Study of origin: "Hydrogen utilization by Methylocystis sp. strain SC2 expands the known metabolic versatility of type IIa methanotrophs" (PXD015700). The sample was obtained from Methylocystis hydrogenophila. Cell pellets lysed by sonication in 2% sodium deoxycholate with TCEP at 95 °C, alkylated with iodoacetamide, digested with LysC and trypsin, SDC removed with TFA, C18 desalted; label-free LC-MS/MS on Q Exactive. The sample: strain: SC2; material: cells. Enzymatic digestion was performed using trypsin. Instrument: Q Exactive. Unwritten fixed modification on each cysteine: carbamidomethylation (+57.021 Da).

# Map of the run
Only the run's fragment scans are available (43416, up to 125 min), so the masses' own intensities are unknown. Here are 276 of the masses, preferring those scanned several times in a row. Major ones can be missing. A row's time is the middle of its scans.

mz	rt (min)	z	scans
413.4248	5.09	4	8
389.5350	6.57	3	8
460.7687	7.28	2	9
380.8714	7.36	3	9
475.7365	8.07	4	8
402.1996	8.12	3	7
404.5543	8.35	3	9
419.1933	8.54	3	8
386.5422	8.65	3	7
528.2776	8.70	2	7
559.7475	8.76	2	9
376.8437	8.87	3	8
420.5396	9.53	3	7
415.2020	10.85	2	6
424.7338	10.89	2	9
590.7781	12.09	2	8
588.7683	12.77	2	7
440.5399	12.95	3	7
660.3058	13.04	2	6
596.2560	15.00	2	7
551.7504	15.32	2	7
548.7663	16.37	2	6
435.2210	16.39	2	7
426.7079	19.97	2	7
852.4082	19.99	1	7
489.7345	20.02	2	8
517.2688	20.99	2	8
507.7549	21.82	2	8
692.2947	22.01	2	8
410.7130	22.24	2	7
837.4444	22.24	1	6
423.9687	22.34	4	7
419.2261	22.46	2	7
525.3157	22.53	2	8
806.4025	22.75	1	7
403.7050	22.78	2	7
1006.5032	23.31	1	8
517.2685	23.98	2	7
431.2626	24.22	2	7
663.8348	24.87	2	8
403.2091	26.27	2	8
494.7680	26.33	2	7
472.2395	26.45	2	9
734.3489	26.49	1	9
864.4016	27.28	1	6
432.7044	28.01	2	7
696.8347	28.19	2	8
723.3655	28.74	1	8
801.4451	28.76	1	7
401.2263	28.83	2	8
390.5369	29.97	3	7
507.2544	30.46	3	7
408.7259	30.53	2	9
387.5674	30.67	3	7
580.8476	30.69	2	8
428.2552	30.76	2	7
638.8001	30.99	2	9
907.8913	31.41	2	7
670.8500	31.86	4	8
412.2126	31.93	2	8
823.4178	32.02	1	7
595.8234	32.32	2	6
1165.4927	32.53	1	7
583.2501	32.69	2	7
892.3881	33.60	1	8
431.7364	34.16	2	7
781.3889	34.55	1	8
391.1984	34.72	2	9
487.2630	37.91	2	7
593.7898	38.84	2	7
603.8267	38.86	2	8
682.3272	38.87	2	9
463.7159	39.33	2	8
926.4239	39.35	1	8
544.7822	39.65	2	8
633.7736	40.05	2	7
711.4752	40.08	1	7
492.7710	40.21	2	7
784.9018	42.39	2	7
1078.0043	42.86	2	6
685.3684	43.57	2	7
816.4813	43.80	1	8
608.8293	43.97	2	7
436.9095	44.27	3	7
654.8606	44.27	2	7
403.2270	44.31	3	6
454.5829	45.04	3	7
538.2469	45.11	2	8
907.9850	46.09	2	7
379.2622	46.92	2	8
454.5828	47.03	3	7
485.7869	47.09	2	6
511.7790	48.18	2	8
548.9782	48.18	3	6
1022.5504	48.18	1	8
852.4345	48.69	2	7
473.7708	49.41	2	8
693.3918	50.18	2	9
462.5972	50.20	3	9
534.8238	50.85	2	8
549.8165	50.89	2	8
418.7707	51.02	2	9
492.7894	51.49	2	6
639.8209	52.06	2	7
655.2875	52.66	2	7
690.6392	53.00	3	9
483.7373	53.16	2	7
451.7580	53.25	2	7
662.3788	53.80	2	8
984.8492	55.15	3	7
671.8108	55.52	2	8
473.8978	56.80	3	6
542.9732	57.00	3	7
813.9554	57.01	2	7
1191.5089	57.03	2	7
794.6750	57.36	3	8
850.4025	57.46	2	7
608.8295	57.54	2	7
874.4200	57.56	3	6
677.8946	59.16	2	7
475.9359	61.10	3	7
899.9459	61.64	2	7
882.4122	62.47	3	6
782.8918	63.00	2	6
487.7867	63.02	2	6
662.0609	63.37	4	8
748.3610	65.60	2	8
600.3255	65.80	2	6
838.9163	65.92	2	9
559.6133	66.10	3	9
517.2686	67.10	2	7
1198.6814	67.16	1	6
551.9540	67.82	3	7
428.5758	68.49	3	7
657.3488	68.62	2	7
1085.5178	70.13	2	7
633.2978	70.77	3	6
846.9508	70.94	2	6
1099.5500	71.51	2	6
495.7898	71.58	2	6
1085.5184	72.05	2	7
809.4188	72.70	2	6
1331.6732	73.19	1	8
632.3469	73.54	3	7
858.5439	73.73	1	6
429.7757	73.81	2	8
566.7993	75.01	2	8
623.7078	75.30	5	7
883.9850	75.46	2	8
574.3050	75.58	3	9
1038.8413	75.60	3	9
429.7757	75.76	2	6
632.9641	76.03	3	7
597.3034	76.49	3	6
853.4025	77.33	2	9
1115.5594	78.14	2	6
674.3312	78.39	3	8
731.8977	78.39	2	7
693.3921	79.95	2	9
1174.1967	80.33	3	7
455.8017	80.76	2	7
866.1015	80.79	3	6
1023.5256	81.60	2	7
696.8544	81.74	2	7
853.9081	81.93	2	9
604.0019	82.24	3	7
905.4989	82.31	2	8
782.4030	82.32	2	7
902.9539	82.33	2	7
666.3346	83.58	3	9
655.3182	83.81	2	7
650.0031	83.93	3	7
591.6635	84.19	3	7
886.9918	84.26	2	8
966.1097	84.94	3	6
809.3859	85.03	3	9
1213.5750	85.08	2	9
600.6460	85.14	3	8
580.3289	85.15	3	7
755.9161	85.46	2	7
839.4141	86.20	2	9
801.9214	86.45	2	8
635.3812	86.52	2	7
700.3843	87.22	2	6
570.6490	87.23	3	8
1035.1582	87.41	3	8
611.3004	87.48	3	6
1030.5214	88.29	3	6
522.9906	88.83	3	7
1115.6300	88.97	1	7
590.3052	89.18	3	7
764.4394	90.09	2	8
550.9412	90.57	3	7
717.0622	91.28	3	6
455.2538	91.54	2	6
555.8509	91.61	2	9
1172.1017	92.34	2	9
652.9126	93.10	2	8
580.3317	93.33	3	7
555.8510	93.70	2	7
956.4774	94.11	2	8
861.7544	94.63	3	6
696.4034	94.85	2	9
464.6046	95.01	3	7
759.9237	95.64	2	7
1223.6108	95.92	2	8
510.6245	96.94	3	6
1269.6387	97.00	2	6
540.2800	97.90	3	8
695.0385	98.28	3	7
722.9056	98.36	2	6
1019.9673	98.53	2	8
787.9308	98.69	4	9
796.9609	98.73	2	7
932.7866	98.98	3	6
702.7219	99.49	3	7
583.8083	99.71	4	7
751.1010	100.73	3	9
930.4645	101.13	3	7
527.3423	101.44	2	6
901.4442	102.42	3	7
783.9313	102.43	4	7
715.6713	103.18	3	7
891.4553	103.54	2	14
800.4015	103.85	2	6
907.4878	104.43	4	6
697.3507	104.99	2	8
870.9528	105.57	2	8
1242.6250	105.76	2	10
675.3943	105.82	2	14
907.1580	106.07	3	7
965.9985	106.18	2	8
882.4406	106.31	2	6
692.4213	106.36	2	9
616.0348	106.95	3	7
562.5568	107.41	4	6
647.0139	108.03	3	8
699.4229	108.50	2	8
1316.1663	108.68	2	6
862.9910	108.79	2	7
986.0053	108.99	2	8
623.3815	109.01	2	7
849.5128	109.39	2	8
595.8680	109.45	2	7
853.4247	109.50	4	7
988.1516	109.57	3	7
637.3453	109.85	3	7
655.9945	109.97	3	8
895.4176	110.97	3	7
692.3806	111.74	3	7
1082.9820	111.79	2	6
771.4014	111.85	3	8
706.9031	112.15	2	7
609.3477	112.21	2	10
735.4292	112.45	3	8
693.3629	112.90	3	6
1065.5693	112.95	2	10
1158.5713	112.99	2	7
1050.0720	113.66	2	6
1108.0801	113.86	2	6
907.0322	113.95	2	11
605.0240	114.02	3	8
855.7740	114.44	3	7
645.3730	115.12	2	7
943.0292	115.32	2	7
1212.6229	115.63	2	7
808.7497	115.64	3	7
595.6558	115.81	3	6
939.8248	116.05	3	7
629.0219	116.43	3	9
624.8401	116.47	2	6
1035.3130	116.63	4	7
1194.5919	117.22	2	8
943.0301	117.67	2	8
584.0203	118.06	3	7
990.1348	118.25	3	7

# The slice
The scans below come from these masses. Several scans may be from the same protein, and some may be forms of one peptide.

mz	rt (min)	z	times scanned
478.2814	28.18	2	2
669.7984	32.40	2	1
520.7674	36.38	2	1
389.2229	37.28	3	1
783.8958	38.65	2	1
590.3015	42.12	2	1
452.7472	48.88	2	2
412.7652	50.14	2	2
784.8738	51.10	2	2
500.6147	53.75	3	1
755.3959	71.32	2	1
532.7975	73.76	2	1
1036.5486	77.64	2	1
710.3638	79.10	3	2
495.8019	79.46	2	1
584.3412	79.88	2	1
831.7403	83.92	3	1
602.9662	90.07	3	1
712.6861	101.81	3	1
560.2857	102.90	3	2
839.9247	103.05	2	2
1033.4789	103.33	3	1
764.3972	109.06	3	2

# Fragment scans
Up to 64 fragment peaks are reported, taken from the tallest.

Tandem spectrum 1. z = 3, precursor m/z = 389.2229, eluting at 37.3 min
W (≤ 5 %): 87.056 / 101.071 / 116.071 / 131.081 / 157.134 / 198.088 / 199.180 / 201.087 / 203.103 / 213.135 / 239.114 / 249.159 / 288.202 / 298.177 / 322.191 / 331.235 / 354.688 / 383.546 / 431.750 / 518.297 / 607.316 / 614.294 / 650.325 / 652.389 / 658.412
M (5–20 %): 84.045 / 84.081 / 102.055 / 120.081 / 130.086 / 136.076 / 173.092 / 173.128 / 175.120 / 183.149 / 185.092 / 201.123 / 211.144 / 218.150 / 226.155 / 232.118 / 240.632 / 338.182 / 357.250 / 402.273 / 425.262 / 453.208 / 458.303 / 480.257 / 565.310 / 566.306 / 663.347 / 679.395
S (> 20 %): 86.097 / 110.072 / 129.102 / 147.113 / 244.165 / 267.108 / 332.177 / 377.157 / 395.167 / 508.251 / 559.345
Interpreted peaks: {"y1": 147.113, "y2": 244.165, "y3": 357.250, "y5": 559.345, "y6": 658.412, "b2": 267.108, "b3": 395.167, "b3++": 198.088, "b4": 508.251, "b5": 607.316, "b6++": 354.688, "y1-H2O": 129.102, "y1-NH3": 130.086, "y2-H2O": 226.155, "b3-H2O": 377.157, "a2": 239.114, "a4": 480.257, "precursor-NH3+++": 383.546, "internal VT-CO": 173.128, "internal LP-CO": 183.149, "internal TT-H2O": 185.092, "internal VT": 201.123, "internal TT": 203.103, "internal LP": 211.144, "imm E-H2O": 84.045, "imm K-NH3": 84.081, "imm L/I": 86.097, "imm Q": 101.071, "imm E": 102.055, "imm H": 110.072}
Peptide call: HEQIVTTLPK (high, 99%)
Protein: Large ribosomal subunit protein bL17 (rplQ, A0A3G8M6J4, Methylocystis rosea)

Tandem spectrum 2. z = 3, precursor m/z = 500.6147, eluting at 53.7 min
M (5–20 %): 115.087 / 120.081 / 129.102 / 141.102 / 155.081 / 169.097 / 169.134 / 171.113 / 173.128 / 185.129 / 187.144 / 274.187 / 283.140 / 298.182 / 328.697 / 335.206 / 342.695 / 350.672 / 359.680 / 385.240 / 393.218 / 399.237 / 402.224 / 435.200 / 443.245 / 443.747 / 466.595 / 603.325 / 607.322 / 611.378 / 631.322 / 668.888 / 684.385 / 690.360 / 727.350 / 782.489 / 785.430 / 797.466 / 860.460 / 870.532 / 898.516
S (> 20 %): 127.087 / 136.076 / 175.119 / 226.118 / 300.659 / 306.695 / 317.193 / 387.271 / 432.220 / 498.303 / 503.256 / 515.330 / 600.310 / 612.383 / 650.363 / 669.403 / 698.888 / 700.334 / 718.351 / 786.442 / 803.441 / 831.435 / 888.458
Interpreted peaks: {"y1": 175.119, "y2": 274.187, "y3": 387.271, "y4": 515.330, "y5": 612.383, "y5++": 306.695, "y6": 669.403, "y6++": 335.206, "y7": 782.489, "y11++": 611.378, "y12++": 668.888, "b3": 435.200, "b6": 718.351, "b6++": 359.680, "b7": 831.435, "b8": 888.458, "y4-NH3": 498.303, "y5-NH3++": 298.182, "b6-H2O++": 350.672, "a6": 690.360, "a7": 803.441, "a8": 860.460, "internal GP-CO": 127.087, "internal GP": 155.081, "internal VA": 171.113, "internal AL": 185.129, "internal PQ": 226.118, "internal GPQ": 283.140, "imm Y": 136.076}
Peptide call: YDRP[Oxidation]VALGPQIVR (low, 45%)
Protein: a variant or close relative of Transglutaminase family protein (EHO51_10290, A0A3G8M7D0, Methylocystis rosea), if the peptide is right

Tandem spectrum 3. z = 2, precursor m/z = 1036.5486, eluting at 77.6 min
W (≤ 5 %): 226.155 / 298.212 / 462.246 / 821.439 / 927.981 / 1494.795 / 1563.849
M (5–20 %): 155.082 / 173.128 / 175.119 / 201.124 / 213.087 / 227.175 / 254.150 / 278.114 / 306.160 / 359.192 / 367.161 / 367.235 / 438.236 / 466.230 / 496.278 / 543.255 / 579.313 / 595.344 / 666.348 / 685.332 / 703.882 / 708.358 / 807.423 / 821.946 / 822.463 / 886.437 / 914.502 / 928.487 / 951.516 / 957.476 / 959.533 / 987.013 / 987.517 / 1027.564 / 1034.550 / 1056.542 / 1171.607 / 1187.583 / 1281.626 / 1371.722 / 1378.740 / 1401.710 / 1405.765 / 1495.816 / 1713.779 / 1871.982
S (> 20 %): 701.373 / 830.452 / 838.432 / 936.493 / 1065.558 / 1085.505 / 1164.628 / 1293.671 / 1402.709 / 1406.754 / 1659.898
Interpreted peaks: {"y1": 175.119, "y3": 462.246, "y6": 701.373, "y7": 838.432, "y8": 951.516, "y9": 1065.558, "y10": 1164.628, "y11": 1293.671, "y12": 1406.754, "y12++": 703.882, "y15": 1659.898, "y15++": 830.452, "y17": 1871.982, "y17++": 936.493, "y18++": 987.013, "b2": 201.124, "b7": 666.348, "b13": 1371.722, "y15-NH3++": 821.946, "y17-NH3++": 927.981, "a2": 173.128, "internal PG": 155.082, "internal PD": 213.087, "internal PGV": 254.150, "internal PDPG": 367.161, "internal PGVI": 367.235, "internal PDPGV": 466.230, "internal PGVIE": 496.278, "internal PDPGVI": 579.313, "internal PGVIEV": 595.344, "y17-NH3++ M+1": 928.487, "y18++ M+1": 987.517}
Peptide call: VTPDPGVIEVNIHPAATWR (high, 99%)
Protein: Transglutaminase family protein (EHO51_10290, A0A3G8M7D0, Methylocystis rosea)

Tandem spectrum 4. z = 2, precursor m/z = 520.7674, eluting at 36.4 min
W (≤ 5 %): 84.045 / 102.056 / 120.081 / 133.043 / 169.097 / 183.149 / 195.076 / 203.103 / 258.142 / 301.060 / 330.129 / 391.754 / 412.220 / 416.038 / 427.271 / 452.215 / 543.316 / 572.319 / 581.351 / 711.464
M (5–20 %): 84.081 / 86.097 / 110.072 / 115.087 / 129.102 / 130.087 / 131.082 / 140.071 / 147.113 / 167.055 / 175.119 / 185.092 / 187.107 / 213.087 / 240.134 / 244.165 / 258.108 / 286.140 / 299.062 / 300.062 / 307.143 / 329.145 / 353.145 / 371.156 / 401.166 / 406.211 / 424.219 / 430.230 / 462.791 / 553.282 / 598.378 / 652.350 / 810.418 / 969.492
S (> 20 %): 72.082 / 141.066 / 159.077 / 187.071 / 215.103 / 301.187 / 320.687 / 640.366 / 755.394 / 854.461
Interpreted peaks: {"y1": 147.113, "y2": 244.165, "y3": 301.187, "y4": 430.230, "y5": 543.316, "y6": 640.366, "y6++": 320.687, "y7": 755.394, "y8": 854.461, "y9": 969.492, "b2": 187.071, "b3": 286.140, "b4": 401.166, "y1-H2O": 129.102, "y1-NH3": 130.087, "y4-H2O": 412.220, "a2": 159.077, "a3": 258.142, "internal DP-CO": 185.092, "internal DV-CO": 187.107, "internal DP": 213.087, "internal DV": 215.103, "internal DVD": 330.129, "imm V": 72.082, "imm E-H2O": 84.045, "imm K-NH3": 84.081, "imm L/I": 86.097, "imm E": 102.056}
Peptide call: ADVDPIEGPK (high, 99%)
Protein: Transglutaminase family protein (EHO51_10290, A0A3G8M7D0, Methylocystis rosea)

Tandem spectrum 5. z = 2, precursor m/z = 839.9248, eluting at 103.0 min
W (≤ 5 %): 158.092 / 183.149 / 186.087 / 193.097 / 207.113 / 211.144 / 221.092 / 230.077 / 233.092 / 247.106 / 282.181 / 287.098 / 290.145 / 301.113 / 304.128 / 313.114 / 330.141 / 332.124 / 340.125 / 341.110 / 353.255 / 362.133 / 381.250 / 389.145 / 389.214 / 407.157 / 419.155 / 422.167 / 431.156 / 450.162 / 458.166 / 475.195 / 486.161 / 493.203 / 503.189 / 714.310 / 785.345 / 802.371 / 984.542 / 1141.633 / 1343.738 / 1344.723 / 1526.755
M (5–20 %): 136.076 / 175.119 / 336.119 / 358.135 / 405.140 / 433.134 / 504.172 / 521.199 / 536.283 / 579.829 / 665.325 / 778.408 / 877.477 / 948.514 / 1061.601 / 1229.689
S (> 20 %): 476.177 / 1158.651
Interpreted peaks: {"y1": 175.119, "y2": 290.145, "y3": 389.214, "y4": 536.283, "y5": 665.325, "y6": 778.408, "y7": 877.477, "y8": 948.514, "y9": 1061.601, "y10": 1158.651, "y10++": 579.829, "y11": 1229.689, "y12": 1343.738, "b2": 221.092, "b3": 336.119, "b4": 450.162, "b5": 521.199, "b8": 802.371, "y1-NH3": 158.092, "y10-NH3": 1141.633, "b4-NH3": 433.134, "b5-H2O": 503.189, "b5-NH3": 504.172, "b7-NH3": 714.310, "b8-NH3": 785.345, "a2": 193.097, "a4": 422.167, "a5": 493.203, "internal PL-CO": 183.149, "internal NA": 186.087, "internal PL": 211.144, "internal DN": 230.077, "internal APL": 282.181, "internal GDN": 287.098, "internal DNA": 301.113, "internal GDNA": 358.135, "internal PLAV": 381.250, "imm Y": 136.076}
Peptide call: YGDNAPLAVIEFVDR (high, 99%)
Protein: Large ribosomal subunit protein bL17 (rplQ, A0A3G8M6J4, Methylocystis rosea)

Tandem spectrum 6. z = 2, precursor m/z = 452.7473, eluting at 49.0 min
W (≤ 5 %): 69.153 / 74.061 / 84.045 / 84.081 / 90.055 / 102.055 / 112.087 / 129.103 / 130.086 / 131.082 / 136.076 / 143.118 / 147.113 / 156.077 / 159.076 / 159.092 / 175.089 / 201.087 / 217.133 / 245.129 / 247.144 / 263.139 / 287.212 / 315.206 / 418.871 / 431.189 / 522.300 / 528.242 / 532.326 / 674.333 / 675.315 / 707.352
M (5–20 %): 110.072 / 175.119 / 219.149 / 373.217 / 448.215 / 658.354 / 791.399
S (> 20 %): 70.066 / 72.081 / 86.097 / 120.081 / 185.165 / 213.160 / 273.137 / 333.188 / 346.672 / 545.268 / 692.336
Interpreted peaks: {"y1": 175.119, "y3": 333.188, "y4": 448.215, "y5": 545.268, "y5++": 273.137, "y6": 692.336, "y6++": 346.672, "y7": 791.399, "b2": 213.160, "y4-NH3": 431.189, "y5-NH3": 528.242, "y6-NH3": 675.315, "a2": 185.165, "internal SA-CO": 131.082, "internal SA": 159.076, "internal FP-CO": 217.133, "internal VF-CO": 219.149, "internal FP": 245.129, "internal VF": 247.144, "imm P": 70.066, "imm V": 72.081, "imm L/I": 86.097, "imm R-NH3": 112.087, "imm F": 120.081}
Peptide call: LVFPDSAR (high, 99%)
Protein: a variant or close relative of Transglutaminase family protein (EHO51_10290, A0A3G8M7D0, Methylocystis rosea)

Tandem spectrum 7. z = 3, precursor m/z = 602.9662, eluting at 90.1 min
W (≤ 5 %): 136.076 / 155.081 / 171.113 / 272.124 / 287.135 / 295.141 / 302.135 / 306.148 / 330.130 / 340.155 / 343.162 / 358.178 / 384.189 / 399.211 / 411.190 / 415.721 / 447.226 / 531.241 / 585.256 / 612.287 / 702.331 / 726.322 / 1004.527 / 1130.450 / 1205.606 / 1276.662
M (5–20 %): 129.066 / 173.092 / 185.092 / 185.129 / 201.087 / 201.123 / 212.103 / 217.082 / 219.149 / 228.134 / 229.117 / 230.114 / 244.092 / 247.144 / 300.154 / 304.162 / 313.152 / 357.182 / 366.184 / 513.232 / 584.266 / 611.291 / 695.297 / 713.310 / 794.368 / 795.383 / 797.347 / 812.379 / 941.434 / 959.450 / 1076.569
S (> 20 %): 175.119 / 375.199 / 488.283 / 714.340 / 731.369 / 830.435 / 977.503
Interpreted peaks: {"y1": 175.119, "y2": 304.162, "y3": 375.199, "y4": 488.283, "y6": 731.369, "y6++": 366.184, "y7": 830.435, "y7++": 415.721, "y8": 977.503, "y9": 1076.569, "y10": 1205.606, "y11": 1276.662, "b2": 129.066, "b3": 230.114, "b6": 531.241, "y2-NH3": 287.135, "y3-NH3": 358.178, "y6-NH3": 714.340, "b3-H2O": 212.103, "b4-H2O": 313.152, "b5-H2O": 384.189, "b6-H2O": 513.232, "b7-H2O": 584.266, "b8-H2O": 713.310, "b9-H2O": 812.379, "b10-H2O": 959.450, "internal AT-H2O": 155.081, "internal AT": 173.092, "internal LA": 185.129, "internal AE": 201.087, "internal EV-CO": 201.123, "internal VF-CO": 219.149, "internal VQ": 228.134, "internal EV": 229.117, "internal QD": 244.092, "internal VF": 247.144, "internal AEA": 272.124, "internal AEV": 300.154, "internal TAE": 302.135, "internal EAE": 330.130, "internal VQD": 343.162, "internal AEVF": 447.226}
Peptide call: GATTAEAEVFVQDLAER (high, 99%)
Protein: Transglutaminase family protein (EHO51_10290, A0A3G8M7D0, Methylocystis rosea)

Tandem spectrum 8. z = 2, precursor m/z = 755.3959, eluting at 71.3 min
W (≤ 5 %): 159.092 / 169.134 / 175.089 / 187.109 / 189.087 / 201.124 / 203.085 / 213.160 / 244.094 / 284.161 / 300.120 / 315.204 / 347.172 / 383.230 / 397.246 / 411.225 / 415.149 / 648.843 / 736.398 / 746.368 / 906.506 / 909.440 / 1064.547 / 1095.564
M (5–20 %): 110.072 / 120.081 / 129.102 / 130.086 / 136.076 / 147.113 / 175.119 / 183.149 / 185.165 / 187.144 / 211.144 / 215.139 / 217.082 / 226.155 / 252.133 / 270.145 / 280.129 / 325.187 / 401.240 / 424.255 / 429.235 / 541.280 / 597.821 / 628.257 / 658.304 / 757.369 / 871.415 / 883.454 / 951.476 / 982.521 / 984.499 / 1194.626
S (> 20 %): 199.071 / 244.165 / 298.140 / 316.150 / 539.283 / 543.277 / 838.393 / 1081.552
Interpreted peaks: {"y1": 147.113, "y2": 244.165, "y5": 543.277, "y6": 658.304, "y7": 757.369, "y8": 871.415, "y9": 984.499, "y10": 1081.552, "y10++": 541.280, "y11": 1194.626, "y11++": 597.821, "b2": 217.082, "b3": 316.150, "b4": 429.235, "y1-H2O": 129.102, "y1-NH3": 130.086, "y2-H2O": 226.155, "b2-H2O": 199.071, "b3-H2O": 298.140, "b4-H2O": 411.225, "a2": 189.087, "a4": 401.240, "internal LP-CO": 183.149, "internal VL-CO": 185.165, "internal SV": 187.109, "internal LP": 211.144, "internal VL": 213.160, "internal DP[Oxidation]A": 300.120, "internal PIN": 325.187, "internal SVLP": 397.246, "internal DP[Oxidation]AD": 415.149, "internal PINV": 424.255, "internal PINVD": 539.283}
Peptide call: ESVLPINVDP[Oxidation]ADPK (medium, 70%)
Protein: Transglutaminase family protein (EHO51_10290, A0A3G8M7D0, Methylocystis rosea), if the peptide is right

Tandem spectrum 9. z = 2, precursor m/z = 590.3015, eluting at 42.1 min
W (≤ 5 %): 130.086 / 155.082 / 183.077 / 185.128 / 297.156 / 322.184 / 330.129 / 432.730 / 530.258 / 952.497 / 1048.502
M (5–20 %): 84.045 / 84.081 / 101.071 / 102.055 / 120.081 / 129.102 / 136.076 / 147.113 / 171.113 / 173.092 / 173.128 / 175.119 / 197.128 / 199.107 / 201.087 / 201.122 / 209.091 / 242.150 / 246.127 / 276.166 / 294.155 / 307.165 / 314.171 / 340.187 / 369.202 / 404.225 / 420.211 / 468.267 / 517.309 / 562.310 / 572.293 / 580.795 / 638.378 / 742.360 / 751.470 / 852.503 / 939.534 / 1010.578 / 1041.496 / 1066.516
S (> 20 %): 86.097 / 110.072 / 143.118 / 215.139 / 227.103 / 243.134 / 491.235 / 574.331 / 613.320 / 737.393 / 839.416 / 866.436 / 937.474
Interpreted peaks: {"y1": 175.119, "y2": 322.184, "y5": 613.320, "y5++": 307.165, "y6": 742.360, "y7": 839.416, "y7++": 420.211, "y8": 952.497, "b2": 227.103, "b3": 340.187, "b2-H2O": 209.091, "a1": 102.055, "a2": 199.107, "precursor-H2O++": 580.795, "imm E-H2O": 84.045, "imm L/I": 86.097, "imm H": 110.072, "imm F": 120.081}
Peptide call: EPLPEPGHFR selected as M+1 (high, 99%)
Protein: Transglutaminase family protein (EHO51_10290, A0A3G8M7D0, Methylocystis rosea)

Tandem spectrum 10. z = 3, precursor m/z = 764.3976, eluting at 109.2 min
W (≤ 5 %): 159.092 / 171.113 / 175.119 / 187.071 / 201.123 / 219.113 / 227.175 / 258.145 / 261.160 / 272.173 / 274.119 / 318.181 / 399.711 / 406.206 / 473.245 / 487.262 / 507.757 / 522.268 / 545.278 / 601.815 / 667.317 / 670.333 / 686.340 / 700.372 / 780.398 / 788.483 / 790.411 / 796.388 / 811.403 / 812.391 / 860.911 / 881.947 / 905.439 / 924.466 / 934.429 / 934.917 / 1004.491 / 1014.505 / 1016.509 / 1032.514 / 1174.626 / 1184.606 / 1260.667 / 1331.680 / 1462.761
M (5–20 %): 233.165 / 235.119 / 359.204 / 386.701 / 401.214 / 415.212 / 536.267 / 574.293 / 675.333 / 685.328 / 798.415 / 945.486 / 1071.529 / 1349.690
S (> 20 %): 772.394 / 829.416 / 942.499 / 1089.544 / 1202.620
Interpreted peaks: {"y1": 175.119, "y2": 272.173, "y3": 359.204, "y4": 487.262, "y5": 574.293, "y7": 772.394, "y7++": 386.701, "y8": 829.416, "y8++": 415.212, "y9": 942.499, "b2": 235.119, "b5": 522.268, "b6": 685.328, "b7": 798.415, "b7++": 399.711, "b8": 945.486, "b8++": 473.245, "b9": 1032.514, "b10": 1089.544, "b11": 1202.620, "b11++": 601.815, "b12": 1349.690, "b13": 1462.761, "y8-H2O": 811.403, "y8-NH3": 812.391, "y8-H2O++": 406.206, "b6-H2O": 667.317, "b7-H2O": 780.398, "b9-H2O": 1014.505, "b9-H2O++": 507.757, "b10-H2O": 1071.529, "b10-H2O++": 536.267, "b11-H2O": 1184.606, "b12-H2O": 1331.680, "a11": 1174.626, "internal GL": 171.113, "internal SL": 201.123, "internal LF-CO": 233.165, "internal SGL": 258.145, "internal LF": 261.160, "internal GLF": 318.181}
Peptide call: HPSLSYLFSGLFIGPTSQSPR (high, 99%)
Protein: Transglutaminase family protein (EHO51_10290, A0A3G8M7D0, Methylocystis rosea)

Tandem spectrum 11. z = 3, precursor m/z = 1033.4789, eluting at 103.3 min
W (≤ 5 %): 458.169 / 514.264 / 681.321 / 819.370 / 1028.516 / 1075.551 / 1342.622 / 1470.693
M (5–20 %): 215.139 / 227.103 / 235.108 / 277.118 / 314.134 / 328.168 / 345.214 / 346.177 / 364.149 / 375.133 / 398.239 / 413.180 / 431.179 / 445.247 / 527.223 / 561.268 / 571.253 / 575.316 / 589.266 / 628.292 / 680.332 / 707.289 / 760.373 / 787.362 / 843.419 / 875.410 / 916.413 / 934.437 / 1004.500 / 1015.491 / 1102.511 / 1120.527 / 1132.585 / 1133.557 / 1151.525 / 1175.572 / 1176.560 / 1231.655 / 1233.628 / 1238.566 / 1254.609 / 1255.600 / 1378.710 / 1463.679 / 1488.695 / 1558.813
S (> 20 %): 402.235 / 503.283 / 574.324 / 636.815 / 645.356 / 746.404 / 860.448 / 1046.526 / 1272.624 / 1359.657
Interpreted peaks: {"y3": 345.214, "y4": 402.235, "y5": 503.283, "y6": 574.324, "y7": 645.356, "y8": 746.404, "y9": 860.448, "y10": 1046.526, "y11": 1175.572, "y12": 1272.624, "y12++": 636.815, "y13": 1359.657, "y13++": 680.332, "y14": 1488.695, "y23++": 1255.600, "b2": 215.139, "b3": 346.177, "b6": 589.266, "b8": 787.362, "b9": 934.437, "b11": 1120.527, "b12": 1233.628, "b14": 1463.679, "y9-NH3": 843.419, "y10-H2O": 1028.516, "y12-H2O": 1254.609, "y13-NH3": 1342.622, "y14-H2O": 1470.693, "b3-H2O": 328.168, "b6-H2O": 571.253, "b10-H2O": 1015.491, "a6": 561.268, "internal EP": 227.103, "internal FE": 277.118, "internal ESP": 314.134, "internal FES": 364.149, "internal MGGE": 375.133, "internal PEW": 413.180, "internal SIDD": 431.179, "internal PTFV": 445.247, "internal PEWN": 527.223}
Peptide call: LTMGGEPTFVSIDDFESPEWNTAATGPTK (high, 99%)
Protein: Transglutaminase family protein (EHO51_10290, A0A3G8M7D0, Methylocystis rosea)

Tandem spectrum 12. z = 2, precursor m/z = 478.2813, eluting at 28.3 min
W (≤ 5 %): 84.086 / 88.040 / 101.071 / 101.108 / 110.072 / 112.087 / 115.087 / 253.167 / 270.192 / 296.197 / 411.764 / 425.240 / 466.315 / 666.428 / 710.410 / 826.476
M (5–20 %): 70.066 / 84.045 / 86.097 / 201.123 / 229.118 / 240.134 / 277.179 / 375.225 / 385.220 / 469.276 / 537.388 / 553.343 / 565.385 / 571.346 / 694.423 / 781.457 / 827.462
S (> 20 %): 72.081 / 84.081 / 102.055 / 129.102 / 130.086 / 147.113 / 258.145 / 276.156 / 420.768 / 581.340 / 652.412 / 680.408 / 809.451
Interpreted peaks: {"y1": 147.113, "y2": 276.156, "y3": 375.225, "y5": 571.346, "y7++": 420.768, "b2": 229.118, "b3": 385.220, "b5": 581.340, "b6": 680.408, "b7": 809.451, "y1-H2O": 129.102, "y1-NH3": 130.086, "y2-H2O": 258.145, "y7-H2O++": 411.764, "a1": 88.040, "a2": 201.123, "a5": 553.343, "a6": 652.412, "a7": 781.457, "precursor-H2O++": 469.276, "internal LR": 270.192, "internal PVV": 296.197, "internal PVVE": 425.240, "internal LRPV": 466.315, "imm P": 70.066, "imm V": 72.081, "imm E-H2O": 84.045, "imm K-NH3": 84.081, "imm L/I": 86.097, "imm K": 101.108, "imm E": 102.055, "imm R-NH3": 112.087}
Peptide call: DLRPVVEK (high, 99%)
Protein: Large ribosomal subunit protein bL17 (rplQ, A0A3G8M6J4, Methylocystis rosea)

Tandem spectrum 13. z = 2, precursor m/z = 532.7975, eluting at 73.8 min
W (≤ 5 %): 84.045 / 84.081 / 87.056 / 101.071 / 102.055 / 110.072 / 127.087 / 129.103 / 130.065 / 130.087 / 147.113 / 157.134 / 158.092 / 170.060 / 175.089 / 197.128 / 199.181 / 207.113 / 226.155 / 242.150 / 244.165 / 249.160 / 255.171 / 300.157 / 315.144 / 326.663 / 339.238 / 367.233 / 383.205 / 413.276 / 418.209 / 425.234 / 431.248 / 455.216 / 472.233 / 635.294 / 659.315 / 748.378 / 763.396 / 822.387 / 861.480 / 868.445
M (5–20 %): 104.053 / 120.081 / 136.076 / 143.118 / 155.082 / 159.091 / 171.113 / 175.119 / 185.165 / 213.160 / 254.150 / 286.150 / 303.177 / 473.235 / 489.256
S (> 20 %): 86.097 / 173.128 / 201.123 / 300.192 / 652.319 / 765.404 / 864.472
Interpreted peaks: {"y1": 175.119, "y2": 303.177, "y3": 489.256, "y4": 652.319, "y4++": 326.663, "y5": 765.404, "y5++": 383.205, "y6": 864.472, "b2": 201.123, "b3": 300.192, "b4": 413.276, "y1-NH3": 158.092, "y2-NH3": 286.150, "y3-NH3": 472.233, "y4-NH3": 635.294, "y5-NH3": 748.378, "a2": 173.128, "internal LV-CO": 185.165, "internal LV": 213.160, "internal WQ": 315.144, "imm Q-NH3": 84.045, "imm L/I": 86.097, "imm Q": 101.071, "imm Y": 136.076, "imm W": 159.091}
Peptide call: SLVLYWQR (high, 99%)
Protein: Transglutaminase family protein (EHO51_10290, A0A3G8M7D0, Methylocystis rosea)

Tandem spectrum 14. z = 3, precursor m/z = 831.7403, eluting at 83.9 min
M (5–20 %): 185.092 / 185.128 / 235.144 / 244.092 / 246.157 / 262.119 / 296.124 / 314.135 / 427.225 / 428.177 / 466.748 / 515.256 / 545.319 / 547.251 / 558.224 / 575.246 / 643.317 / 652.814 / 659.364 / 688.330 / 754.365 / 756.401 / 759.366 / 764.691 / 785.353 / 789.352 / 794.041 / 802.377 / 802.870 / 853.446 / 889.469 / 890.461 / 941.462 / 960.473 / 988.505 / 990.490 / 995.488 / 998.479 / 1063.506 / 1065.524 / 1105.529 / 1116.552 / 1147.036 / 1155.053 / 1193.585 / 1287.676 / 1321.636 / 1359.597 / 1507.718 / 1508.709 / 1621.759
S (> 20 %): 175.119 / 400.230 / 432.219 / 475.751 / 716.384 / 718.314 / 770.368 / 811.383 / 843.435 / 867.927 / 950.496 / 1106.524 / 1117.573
Interpreted peaks: {"y1": 175.119, "y2": 246.157, "y4": 545.319, "y5": 659.364, "y6": 716.384, "y7": 853.446, "y7++": 427.225, "y8": 950.496, "y8++": 475.751, "y9": 1065.524, "y10": 1193.585, "y11": 1321.636, "y12": 1507.718, "y12++": 754.365, "y13": 1621.759, "y13++": 811.383, "y14++": 867.927, "y15++": 941.462, "y16++": 998.479, "y18++": 1106.524, "y19++": 1155.053, "y19+++": 770.368, "y20+++": 794.041, "b2": 185.128, "b7": 759.366, "y11-NH3++": 652.814, "y13-H2O++": 802.377, "y13-NH3++": 802.870, "internal PS": 185.092, "internal EN": 244.092, "internal NF": 262.119, "internal PSE-H2O": 296.124, "internal PSE": 314.135, "internal PSEN": 428.177, "internal PSENF": 575.246, "internal PSENFI": 688.330, "y12 M+1": 1508.709}
Peptide call: IAPSENFINWQQDPHGNWLAR (high, 99%)
Protein: Transglutaminase family protein (EHO51_10290, A0A3G8M7D0, Methylocystis rosea)

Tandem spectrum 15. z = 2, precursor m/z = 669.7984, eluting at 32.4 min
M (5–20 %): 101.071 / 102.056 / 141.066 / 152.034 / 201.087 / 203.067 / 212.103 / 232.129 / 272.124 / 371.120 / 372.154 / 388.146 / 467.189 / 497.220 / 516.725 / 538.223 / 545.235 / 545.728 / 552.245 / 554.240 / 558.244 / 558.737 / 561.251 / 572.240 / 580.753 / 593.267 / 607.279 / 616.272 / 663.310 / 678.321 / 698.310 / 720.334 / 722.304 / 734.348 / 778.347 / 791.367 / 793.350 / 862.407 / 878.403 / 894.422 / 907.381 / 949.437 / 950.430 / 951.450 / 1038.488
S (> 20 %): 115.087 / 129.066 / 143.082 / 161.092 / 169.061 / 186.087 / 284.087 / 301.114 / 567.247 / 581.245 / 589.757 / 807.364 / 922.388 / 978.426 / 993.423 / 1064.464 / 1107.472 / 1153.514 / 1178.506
Interpreted peaks: {"y2": 161.092, "y3": 232.129, "y6": 561.251, "y7": 698.310, "y10": 951.450, "y11": 1038.488, "y12": 1153.514, "b2": 186.087, "b3": 301.114, "b4": 388.146, "b8": 778.347, "b10": 978.426, "b11": 1107.472, "b11++": 554.240, "b12": 1178.506, "b12++": 589.757, "y2-H2O": 143.082, "b2-NH3": 169.061, "b3-NH3": 284.087, "b4-NH3": 371.120, "b11-H2O++": 545.235, "b11-NH3++": 545.728, "b12-H2O++": 580.753, "b12-NH3++": 581.245, "b13-H2O++": 616.272, "a10": 950.430, "internal E[Methyl]G": 201.087, "internal DS": 203.067, "internal EAA": 272.124, "internal HE[Methyl]GE": 467.189, "internal PVHE[Methyl]GE": 663.310, "imm Q": 101.071, "imm E": 102.056}
Peptide call: GQDSGPVHE[Methyl]GEAAA (low, 55%); else GQDSGPVHEGE[Methyl]AAA (very low, 20%)
Too few site-determining ions to place the modification firmly.
Protein: Large ribosomal subunit protein bL17 (rplQ, A0A3G8M6J4, Methylocystis rosea), if the peptide is right

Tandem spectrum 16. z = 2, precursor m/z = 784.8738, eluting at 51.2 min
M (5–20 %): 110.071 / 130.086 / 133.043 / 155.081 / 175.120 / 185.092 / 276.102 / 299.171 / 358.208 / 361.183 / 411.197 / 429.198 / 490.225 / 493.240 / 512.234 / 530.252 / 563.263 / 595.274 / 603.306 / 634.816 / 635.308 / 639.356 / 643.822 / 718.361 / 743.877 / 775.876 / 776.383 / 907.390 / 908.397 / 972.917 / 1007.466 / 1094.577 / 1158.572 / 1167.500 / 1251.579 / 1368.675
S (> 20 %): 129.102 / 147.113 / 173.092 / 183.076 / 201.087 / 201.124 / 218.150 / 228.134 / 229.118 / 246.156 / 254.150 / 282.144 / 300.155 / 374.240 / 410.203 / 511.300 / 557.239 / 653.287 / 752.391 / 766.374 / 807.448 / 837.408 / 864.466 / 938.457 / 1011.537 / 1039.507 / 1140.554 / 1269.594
Interpreted peaks: {"y1": 175.120, "y2": 246.156, "y3": 361.183, "y4": 490.225, "y5": 653.287, "y6": 766.374, "y7": 837.408, "y8": 938.457, "y9": 1039.507, "y10": 1140.554, "y11": 1269.594, "y11++": 635.308, "y12": 1368.675, "b2": 201.087, "b3": 300.155, "b4": 429.198, "b5": 530.252, "y7-H2O++": 410.203, "y11-H2O": 1251.579, "b2-H2O": 183.076, "b3-H2O": 282.144, "b5-H2O": 512.234, "a2": 173.092, "precursor-H2O++": 775.876, "internal VE-CO": 201.124, "internal VE": 229.118, "precursor-H2O++ M+1": 776.383}
Peptide call: EAVETTTALYEDAR (high, 99%)
Protein: Transglutaminase family protein (EHO51_10290, A0A3G8M7D0, Methylocystis rosea)

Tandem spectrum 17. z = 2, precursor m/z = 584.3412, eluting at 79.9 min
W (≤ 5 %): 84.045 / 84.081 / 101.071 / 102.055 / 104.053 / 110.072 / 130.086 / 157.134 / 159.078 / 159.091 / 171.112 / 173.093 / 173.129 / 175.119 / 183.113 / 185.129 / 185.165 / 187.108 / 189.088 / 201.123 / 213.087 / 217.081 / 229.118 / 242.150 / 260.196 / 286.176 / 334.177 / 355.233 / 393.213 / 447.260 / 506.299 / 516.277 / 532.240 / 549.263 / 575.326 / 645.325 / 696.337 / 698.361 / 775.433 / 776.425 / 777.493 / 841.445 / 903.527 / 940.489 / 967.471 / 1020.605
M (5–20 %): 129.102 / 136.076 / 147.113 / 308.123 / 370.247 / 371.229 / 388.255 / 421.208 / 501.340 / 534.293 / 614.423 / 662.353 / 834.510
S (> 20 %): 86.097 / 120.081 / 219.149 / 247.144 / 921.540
Interpreted peaks: {"y1": 147.113, "y2": 260.196, "y3": 388.255, "y4": 501.340, "y5": 614.423, "y6": 777.493, "y7": 834.510, "y8": 921.540, "y9": 1020.605, "b2": 247.144, "b3": 334.177, "y1-H2O": 129.102, "y1-NH3": 130.086, "y3-H2O": 370.247, "y3-NH3": 371.229, "y8-H2O": 903.527, "a2": 219.149, "internal VS": 187.108, "internal IQ": 242.150, "internal SGY": 308.123, "internal LIQ": 355.233, "internal SGYL": 421.208, "internal GYLI": 447.260, "imm Q-NH3": 84.045, "imm K-NH3": 84.081, "imm L/I": 86.097, "imm Q": 101.071, "imm F": 120.081, "imm Y": 136.076}
Peptide call: FVSGYLIQLK (high, 99%)
Protein: Transglutaminase family protein (EHO51_10290, A0A3G8M7D0, Methylocystis rosea)

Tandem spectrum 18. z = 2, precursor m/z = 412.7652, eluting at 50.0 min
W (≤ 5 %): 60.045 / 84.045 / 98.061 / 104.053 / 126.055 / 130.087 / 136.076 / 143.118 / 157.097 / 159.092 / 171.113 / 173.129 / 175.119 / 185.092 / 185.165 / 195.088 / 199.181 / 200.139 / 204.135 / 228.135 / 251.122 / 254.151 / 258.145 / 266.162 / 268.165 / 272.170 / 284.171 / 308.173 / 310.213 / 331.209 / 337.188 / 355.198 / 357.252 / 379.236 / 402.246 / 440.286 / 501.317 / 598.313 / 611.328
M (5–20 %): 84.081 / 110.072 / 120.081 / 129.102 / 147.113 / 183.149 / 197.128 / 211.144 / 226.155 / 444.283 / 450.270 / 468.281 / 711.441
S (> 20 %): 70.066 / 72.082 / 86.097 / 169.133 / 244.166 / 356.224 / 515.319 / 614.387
Interpreted peaks: {"y1": 147.113, "y2": 244.166, "y3": 357.252, "y4": 444.283, "y5": 515.319, "y6": 614.387, "y7": 711.441, "y7++": 356.224, "b2": 211.144, "b3": 310.213, "b5": 468.281, "y1-H2O": 129.102, "y1-NH3": 130.087, "y2-H2O": 226.155, "b5-H2O": 450.270, "a2": 183.149, "a5": 440.286, "internal VA-CO": 143.118, "internal PV-CO": 169.133, "internal VA": 171.113, "internal PV": 197.128, "internal VAS": 258.145, "internal PVA": 268.165, "internal PVAS": 355.198, "imm S": 60.045, "imm P": 70.066, "imm V": 72.082, "imm K-NH3": 84.081, "imm L/I": 86.097}
Peptide call: LPVASLPK (high, 99%)
Protein: Transglutaminase family protein (EHO51_10290, A0A3G8M7D0, Methylocystis rosea)

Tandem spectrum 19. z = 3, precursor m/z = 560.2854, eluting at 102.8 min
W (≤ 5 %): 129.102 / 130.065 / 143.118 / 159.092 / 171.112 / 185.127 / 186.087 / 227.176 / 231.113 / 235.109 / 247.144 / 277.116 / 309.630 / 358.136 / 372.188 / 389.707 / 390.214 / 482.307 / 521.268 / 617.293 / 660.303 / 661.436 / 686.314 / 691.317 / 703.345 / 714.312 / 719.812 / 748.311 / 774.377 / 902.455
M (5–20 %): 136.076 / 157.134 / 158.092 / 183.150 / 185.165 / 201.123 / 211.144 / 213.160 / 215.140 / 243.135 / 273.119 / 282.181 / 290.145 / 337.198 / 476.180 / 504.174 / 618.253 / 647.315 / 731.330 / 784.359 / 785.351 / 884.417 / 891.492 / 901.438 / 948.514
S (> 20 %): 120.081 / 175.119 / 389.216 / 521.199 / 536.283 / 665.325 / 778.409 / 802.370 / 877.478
Same neutral mass as scan 5, at another charge and at about the same time. The peaks in common include scan 5's y1, y2, y3, y4, y5, y6, y7 and y8.
Interpreted peaks: {"y1": 175.119, "y2": 290.145, "y3": 389.216, "y4": 536.283, "y5": 665.325, "y6": 778.409, "y6++": 389.707, "y7": 877.478, "y8": 948.514, "b5": 521.199, "b6": 618.253, "b7": 731.330, "b8": 802.370, "b9": 901.438, "y1-NH3": 158.092, "y2-NH3": 273.119, "y3-NH3": 372.188, "y5-H2O": 647.315, "b5-NH3": 504.174, "b7-NH3": 714.312, "b8-H2O": 784.359, "b8-NH3": 785.351, "b9-NH3": 884.417, "a7": 703.345, "a8": 774.377, "internal AV-CO": 143.118, "internal LA-CO": 157.134, "internal AV": 171.112, "internal PL-CO": 183.150, "internal LA": 185.127, "internal VI-CO": 185.165, "internal NA": 186.087, "internal PL": 211.144, "internal VI": 213.160, "internal IE-CO": 215.140, "internal IE": 243.135, "internal FV": 247.144, "internal EF": 277.116, "internal APL": 282.181, "internal GDNA": 358.136, "imm F": 120.081, "imm Y": 136.076}
Peptide call: YGDNAPLAVIEFVDR (high, 99%)
Protein: Large ribosomal subunit protein bL17 (rplQ, A0A3G8M6J4, Methylocystis rosea)

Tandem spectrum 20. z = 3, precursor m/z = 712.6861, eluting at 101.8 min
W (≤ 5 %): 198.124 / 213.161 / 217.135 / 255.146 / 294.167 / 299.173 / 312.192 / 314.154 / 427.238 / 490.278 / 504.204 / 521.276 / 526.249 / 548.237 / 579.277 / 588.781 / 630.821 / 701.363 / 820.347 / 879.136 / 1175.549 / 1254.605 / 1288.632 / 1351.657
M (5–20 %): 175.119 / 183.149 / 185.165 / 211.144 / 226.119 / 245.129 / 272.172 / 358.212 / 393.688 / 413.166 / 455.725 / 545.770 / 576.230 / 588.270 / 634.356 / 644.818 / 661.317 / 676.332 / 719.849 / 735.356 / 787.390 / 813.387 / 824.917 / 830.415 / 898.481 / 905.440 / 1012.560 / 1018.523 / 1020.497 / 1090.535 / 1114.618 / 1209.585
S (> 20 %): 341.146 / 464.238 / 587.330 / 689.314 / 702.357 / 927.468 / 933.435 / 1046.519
Interpreted peaks: {"y1": 175.119, "y2": 272.172, "y4": 490.278, "y5": 587.330, "y5++": 294.167, "y6": 702.357, "y7": 830.415, "y8": 927.468, "y8++": 464.238, "y9": 1090.535, "y9++": 545.770, "b2": 211.144, "b5": 526.249, "b6": 689.314, "b8": 933.435, "b9": 1046.519, "b10": 1209.585, "y2-NH3": 255.146, "y7-NH3": 813.387, "y8-NH3++": 455.725, "b11-H2O": 1288.632, "a2": 183.149, "a3": 312.192, "a6": 661.317, "a8": 905.440, "a9": 1018.523, "internal PQ-CO": 198.124, "internal PF-CO": 217.135, "internal PQ": 226.119, "internal PF": 245.129, "internal PQD": 341.146, "internal PFI": 358.212, "internal PEGE": 413.166, "internal YPFI": 521.276, "internal PEGEY": 576.230}
Peptide call: LPEGEYPFIYPQDPFAPR (high, 99%)
Protein: Transglutaminase family protein (EHO51_10290, A0A3G8M7D0, Methylocystis rosea)
Likely also present: AHELHFPLDDIIDGVATAPLSPPHPDFVQAMGR, charge 5, m/z 713.56; its peaks: b6 735.356, y9 1020.497, b10 1175.549, y11 1254.605, y12 1351.657

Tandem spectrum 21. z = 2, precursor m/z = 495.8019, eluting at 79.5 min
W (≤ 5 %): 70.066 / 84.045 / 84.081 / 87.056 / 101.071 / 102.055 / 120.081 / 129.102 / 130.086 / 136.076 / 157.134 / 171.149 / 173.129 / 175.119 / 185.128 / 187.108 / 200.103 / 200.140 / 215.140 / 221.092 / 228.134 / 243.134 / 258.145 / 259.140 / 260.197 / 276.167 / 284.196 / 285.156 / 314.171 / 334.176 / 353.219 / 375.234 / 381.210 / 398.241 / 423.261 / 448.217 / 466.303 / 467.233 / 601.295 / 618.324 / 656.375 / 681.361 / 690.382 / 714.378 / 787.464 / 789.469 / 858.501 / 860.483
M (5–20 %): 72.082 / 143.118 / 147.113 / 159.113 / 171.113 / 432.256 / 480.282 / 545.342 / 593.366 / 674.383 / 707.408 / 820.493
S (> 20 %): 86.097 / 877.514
Interpreted peaks: {"y1": 147.113, "y2": 260.197, "y3": 423.261, "y4": 480.282, "y5": 593.366, "y6": 707.408, "y7": 820.493, "y8": 877.514, "b2": 171.113, "b3": 284.196, "b4": 398.241, "y1-H2O": 129.102, "y1-NH3": 130.086, "y6-NH3": 690.382, "y8-NH3": 860.483, "b4-NH3": 381.210, "b7-NH3": 714.378, "a2": 143.118, "internal LN-CO": 200.140, "internal GY": 221.092, "internal LN": 228.134, "internal GLN": 285.156, "internal LGY": 334.176, "internal NLGY": 448.217, "imm K-NH3": 84.081, "imm L/I": 86.097, "imm N": 87.056, "imm Y": 136.076}
Peptide call: LGLNLGYLK (high, 99%)
Protein: DUF1134 domain-containing protein (F7D13_05200, A0ABX6EFS0, Methylocystis rosea)

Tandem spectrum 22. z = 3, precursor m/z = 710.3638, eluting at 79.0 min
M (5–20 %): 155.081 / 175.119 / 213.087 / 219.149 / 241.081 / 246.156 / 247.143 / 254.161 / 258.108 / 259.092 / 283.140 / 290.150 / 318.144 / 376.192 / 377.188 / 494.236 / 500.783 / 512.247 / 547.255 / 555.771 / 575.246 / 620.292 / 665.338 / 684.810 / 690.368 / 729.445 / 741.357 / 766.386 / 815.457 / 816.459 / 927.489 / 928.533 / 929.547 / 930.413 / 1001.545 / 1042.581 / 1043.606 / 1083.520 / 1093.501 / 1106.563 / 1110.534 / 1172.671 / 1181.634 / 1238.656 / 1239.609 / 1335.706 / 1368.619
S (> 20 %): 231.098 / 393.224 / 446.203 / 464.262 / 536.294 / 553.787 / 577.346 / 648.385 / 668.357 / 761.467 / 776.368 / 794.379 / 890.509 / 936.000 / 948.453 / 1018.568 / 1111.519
Interpreted peaks: -
Peptide call: no confident match

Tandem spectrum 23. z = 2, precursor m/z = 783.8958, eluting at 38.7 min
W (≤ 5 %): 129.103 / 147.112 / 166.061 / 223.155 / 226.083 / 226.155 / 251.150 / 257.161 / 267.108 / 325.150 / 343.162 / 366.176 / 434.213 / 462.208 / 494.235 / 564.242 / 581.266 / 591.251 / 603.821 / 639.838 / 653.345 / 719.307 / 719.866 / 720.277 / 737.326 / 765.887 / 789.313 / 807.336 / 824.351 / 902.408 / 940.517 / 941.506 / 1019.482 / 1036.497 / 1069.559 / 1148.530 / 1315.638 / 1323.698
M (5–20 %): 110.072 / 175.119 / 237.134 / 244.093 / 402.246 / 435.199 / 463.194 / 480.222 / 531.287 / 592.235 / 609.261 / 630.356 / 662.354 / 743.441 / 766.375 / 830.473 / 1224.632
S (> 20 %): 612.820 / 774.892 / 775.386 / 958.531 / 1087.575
Interpreted peaks: {"y1": 175.119, "y4": 402.246, "y5": 531.287, "y6": 630.356, "y7": 743.441, "y8": 830.473, "y9": 958.531, "y10": 1087.575, "y11": 1224.632, "y11++": 612.820, "y12": 1323.698, "y12++": 662.354, "y13++": 719.866, "b2": 244.093, "b3": 343.162, "b4": 480.222, "b5": 609.261, "b6": 737.326, "b7": 824.351, "b9": 1036.497, "y2-NH3": 257.161, "y9-H2O": 940.517, "y9-NH3": 941.506, "y10-H2O": 1069.559, "y11-H2O++": 603.821, "y12-H2O++": 653.345, "b2-H2O": 226.083, "b3-H2O": 325.150, "b4-H2O": 462.208, "b4-NH3": 463.194, "b5-H2O": 591.251, "b5-NH3": 592.235, "b6-H2O": 719.307, "b9-NH3": 1019.482, "b10-NH3": 1148.530, "a5": 581.266, "precursor-H2O++": 774.892, "precursor-NH3++": 775.386, "internal VH": 237.134, "internal HE": 267.108, "internal VHE": 366.176, "internal VHEQ": 494.235, "imm H": 110.072}
Peptide call: QDVHEQSIVEGAVR (low, 50%); else QDVHEQSLVEGAVR (low, 50%)
The sequence fits with Ile and with Leu.
Protein: Transglutaminase family protein (EHO51_10290, A0A3G8M7D0, Methylocystis rosea)

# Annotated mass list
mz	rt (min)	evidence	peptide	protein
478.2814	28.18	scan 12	DLRPVVEK	rplQ
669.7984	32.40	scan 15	GQDSGPVHE[Methyl]GEAAA (uncertain)	rplQ, if the peptide is right
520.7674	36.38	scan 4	ADVDPIEGPK	Transglutaminase family protein (A0A3G8M7D0)
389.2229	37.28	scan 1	HEQIVTTLPK	rplQ
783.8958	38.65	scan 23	QDVHEQSIVEGAVR (I or L uncertain)	Transglutaminase family protein (A0A3G8M7D0)
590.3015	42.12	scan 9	EPLPEPGHFR selected as M+1	Transglutaminase family protein (A0A3G8M7D0)
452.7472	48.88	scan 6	LVFPDSAR	a variant or close relative of Transglutaminase family protein (A0A3G8M7D0)
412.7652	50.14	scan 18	LPVASLPK	Transglutaminase family protein (A0A3G8M7D0)
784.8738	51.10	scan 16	EAVETTTALYEDAR	Transglutaminase family protein (A0A3G8M7D0)
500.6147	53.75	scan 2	YDRP[Oxidation]VALGPQIVR (only a guess)	a variant or close relative of Transglutaminase family protein (A0A3G8M7D0), if the peptide is right
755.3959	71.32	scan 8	ESVLPINVDP[Oxidation]ADPK (uncertain)	Transglutaminase family protein (A0A3G8M7D0), if the peptide is right
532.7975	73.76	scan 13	SLVLYWQR	Transglutaminase family protein (A0A3G8M7D0)
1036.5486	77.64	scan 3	VTPDPGVIEVNIHPAATWR	Transglutaminase family protein (A0A3G8M7D0)
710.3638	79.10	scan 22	not assigned	-
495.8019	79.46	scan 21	LGLNLGYLK	DUF1134 domain-containing protein (A0ABX6EFS0)
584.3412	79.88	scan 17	FVSGYLIQLK	Transglutaminase family protein (A0A3G8M7D0)
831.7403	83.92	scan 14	IAPSENFINWQQDPHGNWLAR	Transglutaminase family protein (A0A3G8M7D0)
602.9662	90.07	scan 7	GATTAEAEVFVQDLAER	Transglutaminase family protein (A0A3G8M7D0)
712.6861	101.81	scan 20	LPEGEYPFIYPQDPFAPR	Transglutaminase family protein (A0A3G8M7D0)
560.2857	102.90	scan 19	YGDNAPLAVIEFVDR	rplQ
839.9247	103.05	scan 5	YGDNAPLAVIEFVDR	rplQ
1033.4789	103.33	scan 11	LTMGGEPTFVSIDDFESPEWNTAATGPTK	Transglutaminase family protein (A0A3G8M7D0)
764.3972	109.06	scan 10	HPSLSYLFSGLFIGPTSQSPR	Transglutaminase family protein (A0A3G8M7D0)

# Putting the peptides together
- Scans 1, 5, 12 and 19: 3 peptides of Large ribosomal subunit protein bL17 (rplQ, A0A3G8M6J4, Methylocystis rosea). These scans cover residues 31-40, 43-50 and 104-118 of its 137 residues. Scan 15 may belong here too.
- Scans 3, 4, 6, 7, 9, 10, 11, 13, 14, 16, 17, 18, 20 and 23: 14 peptides of Transglutaminase family protein (EHO51_10290, A0A3G8M7D0, Methylocystis rosea) or of its close relatives. Scans 2 and 8 may belong here too.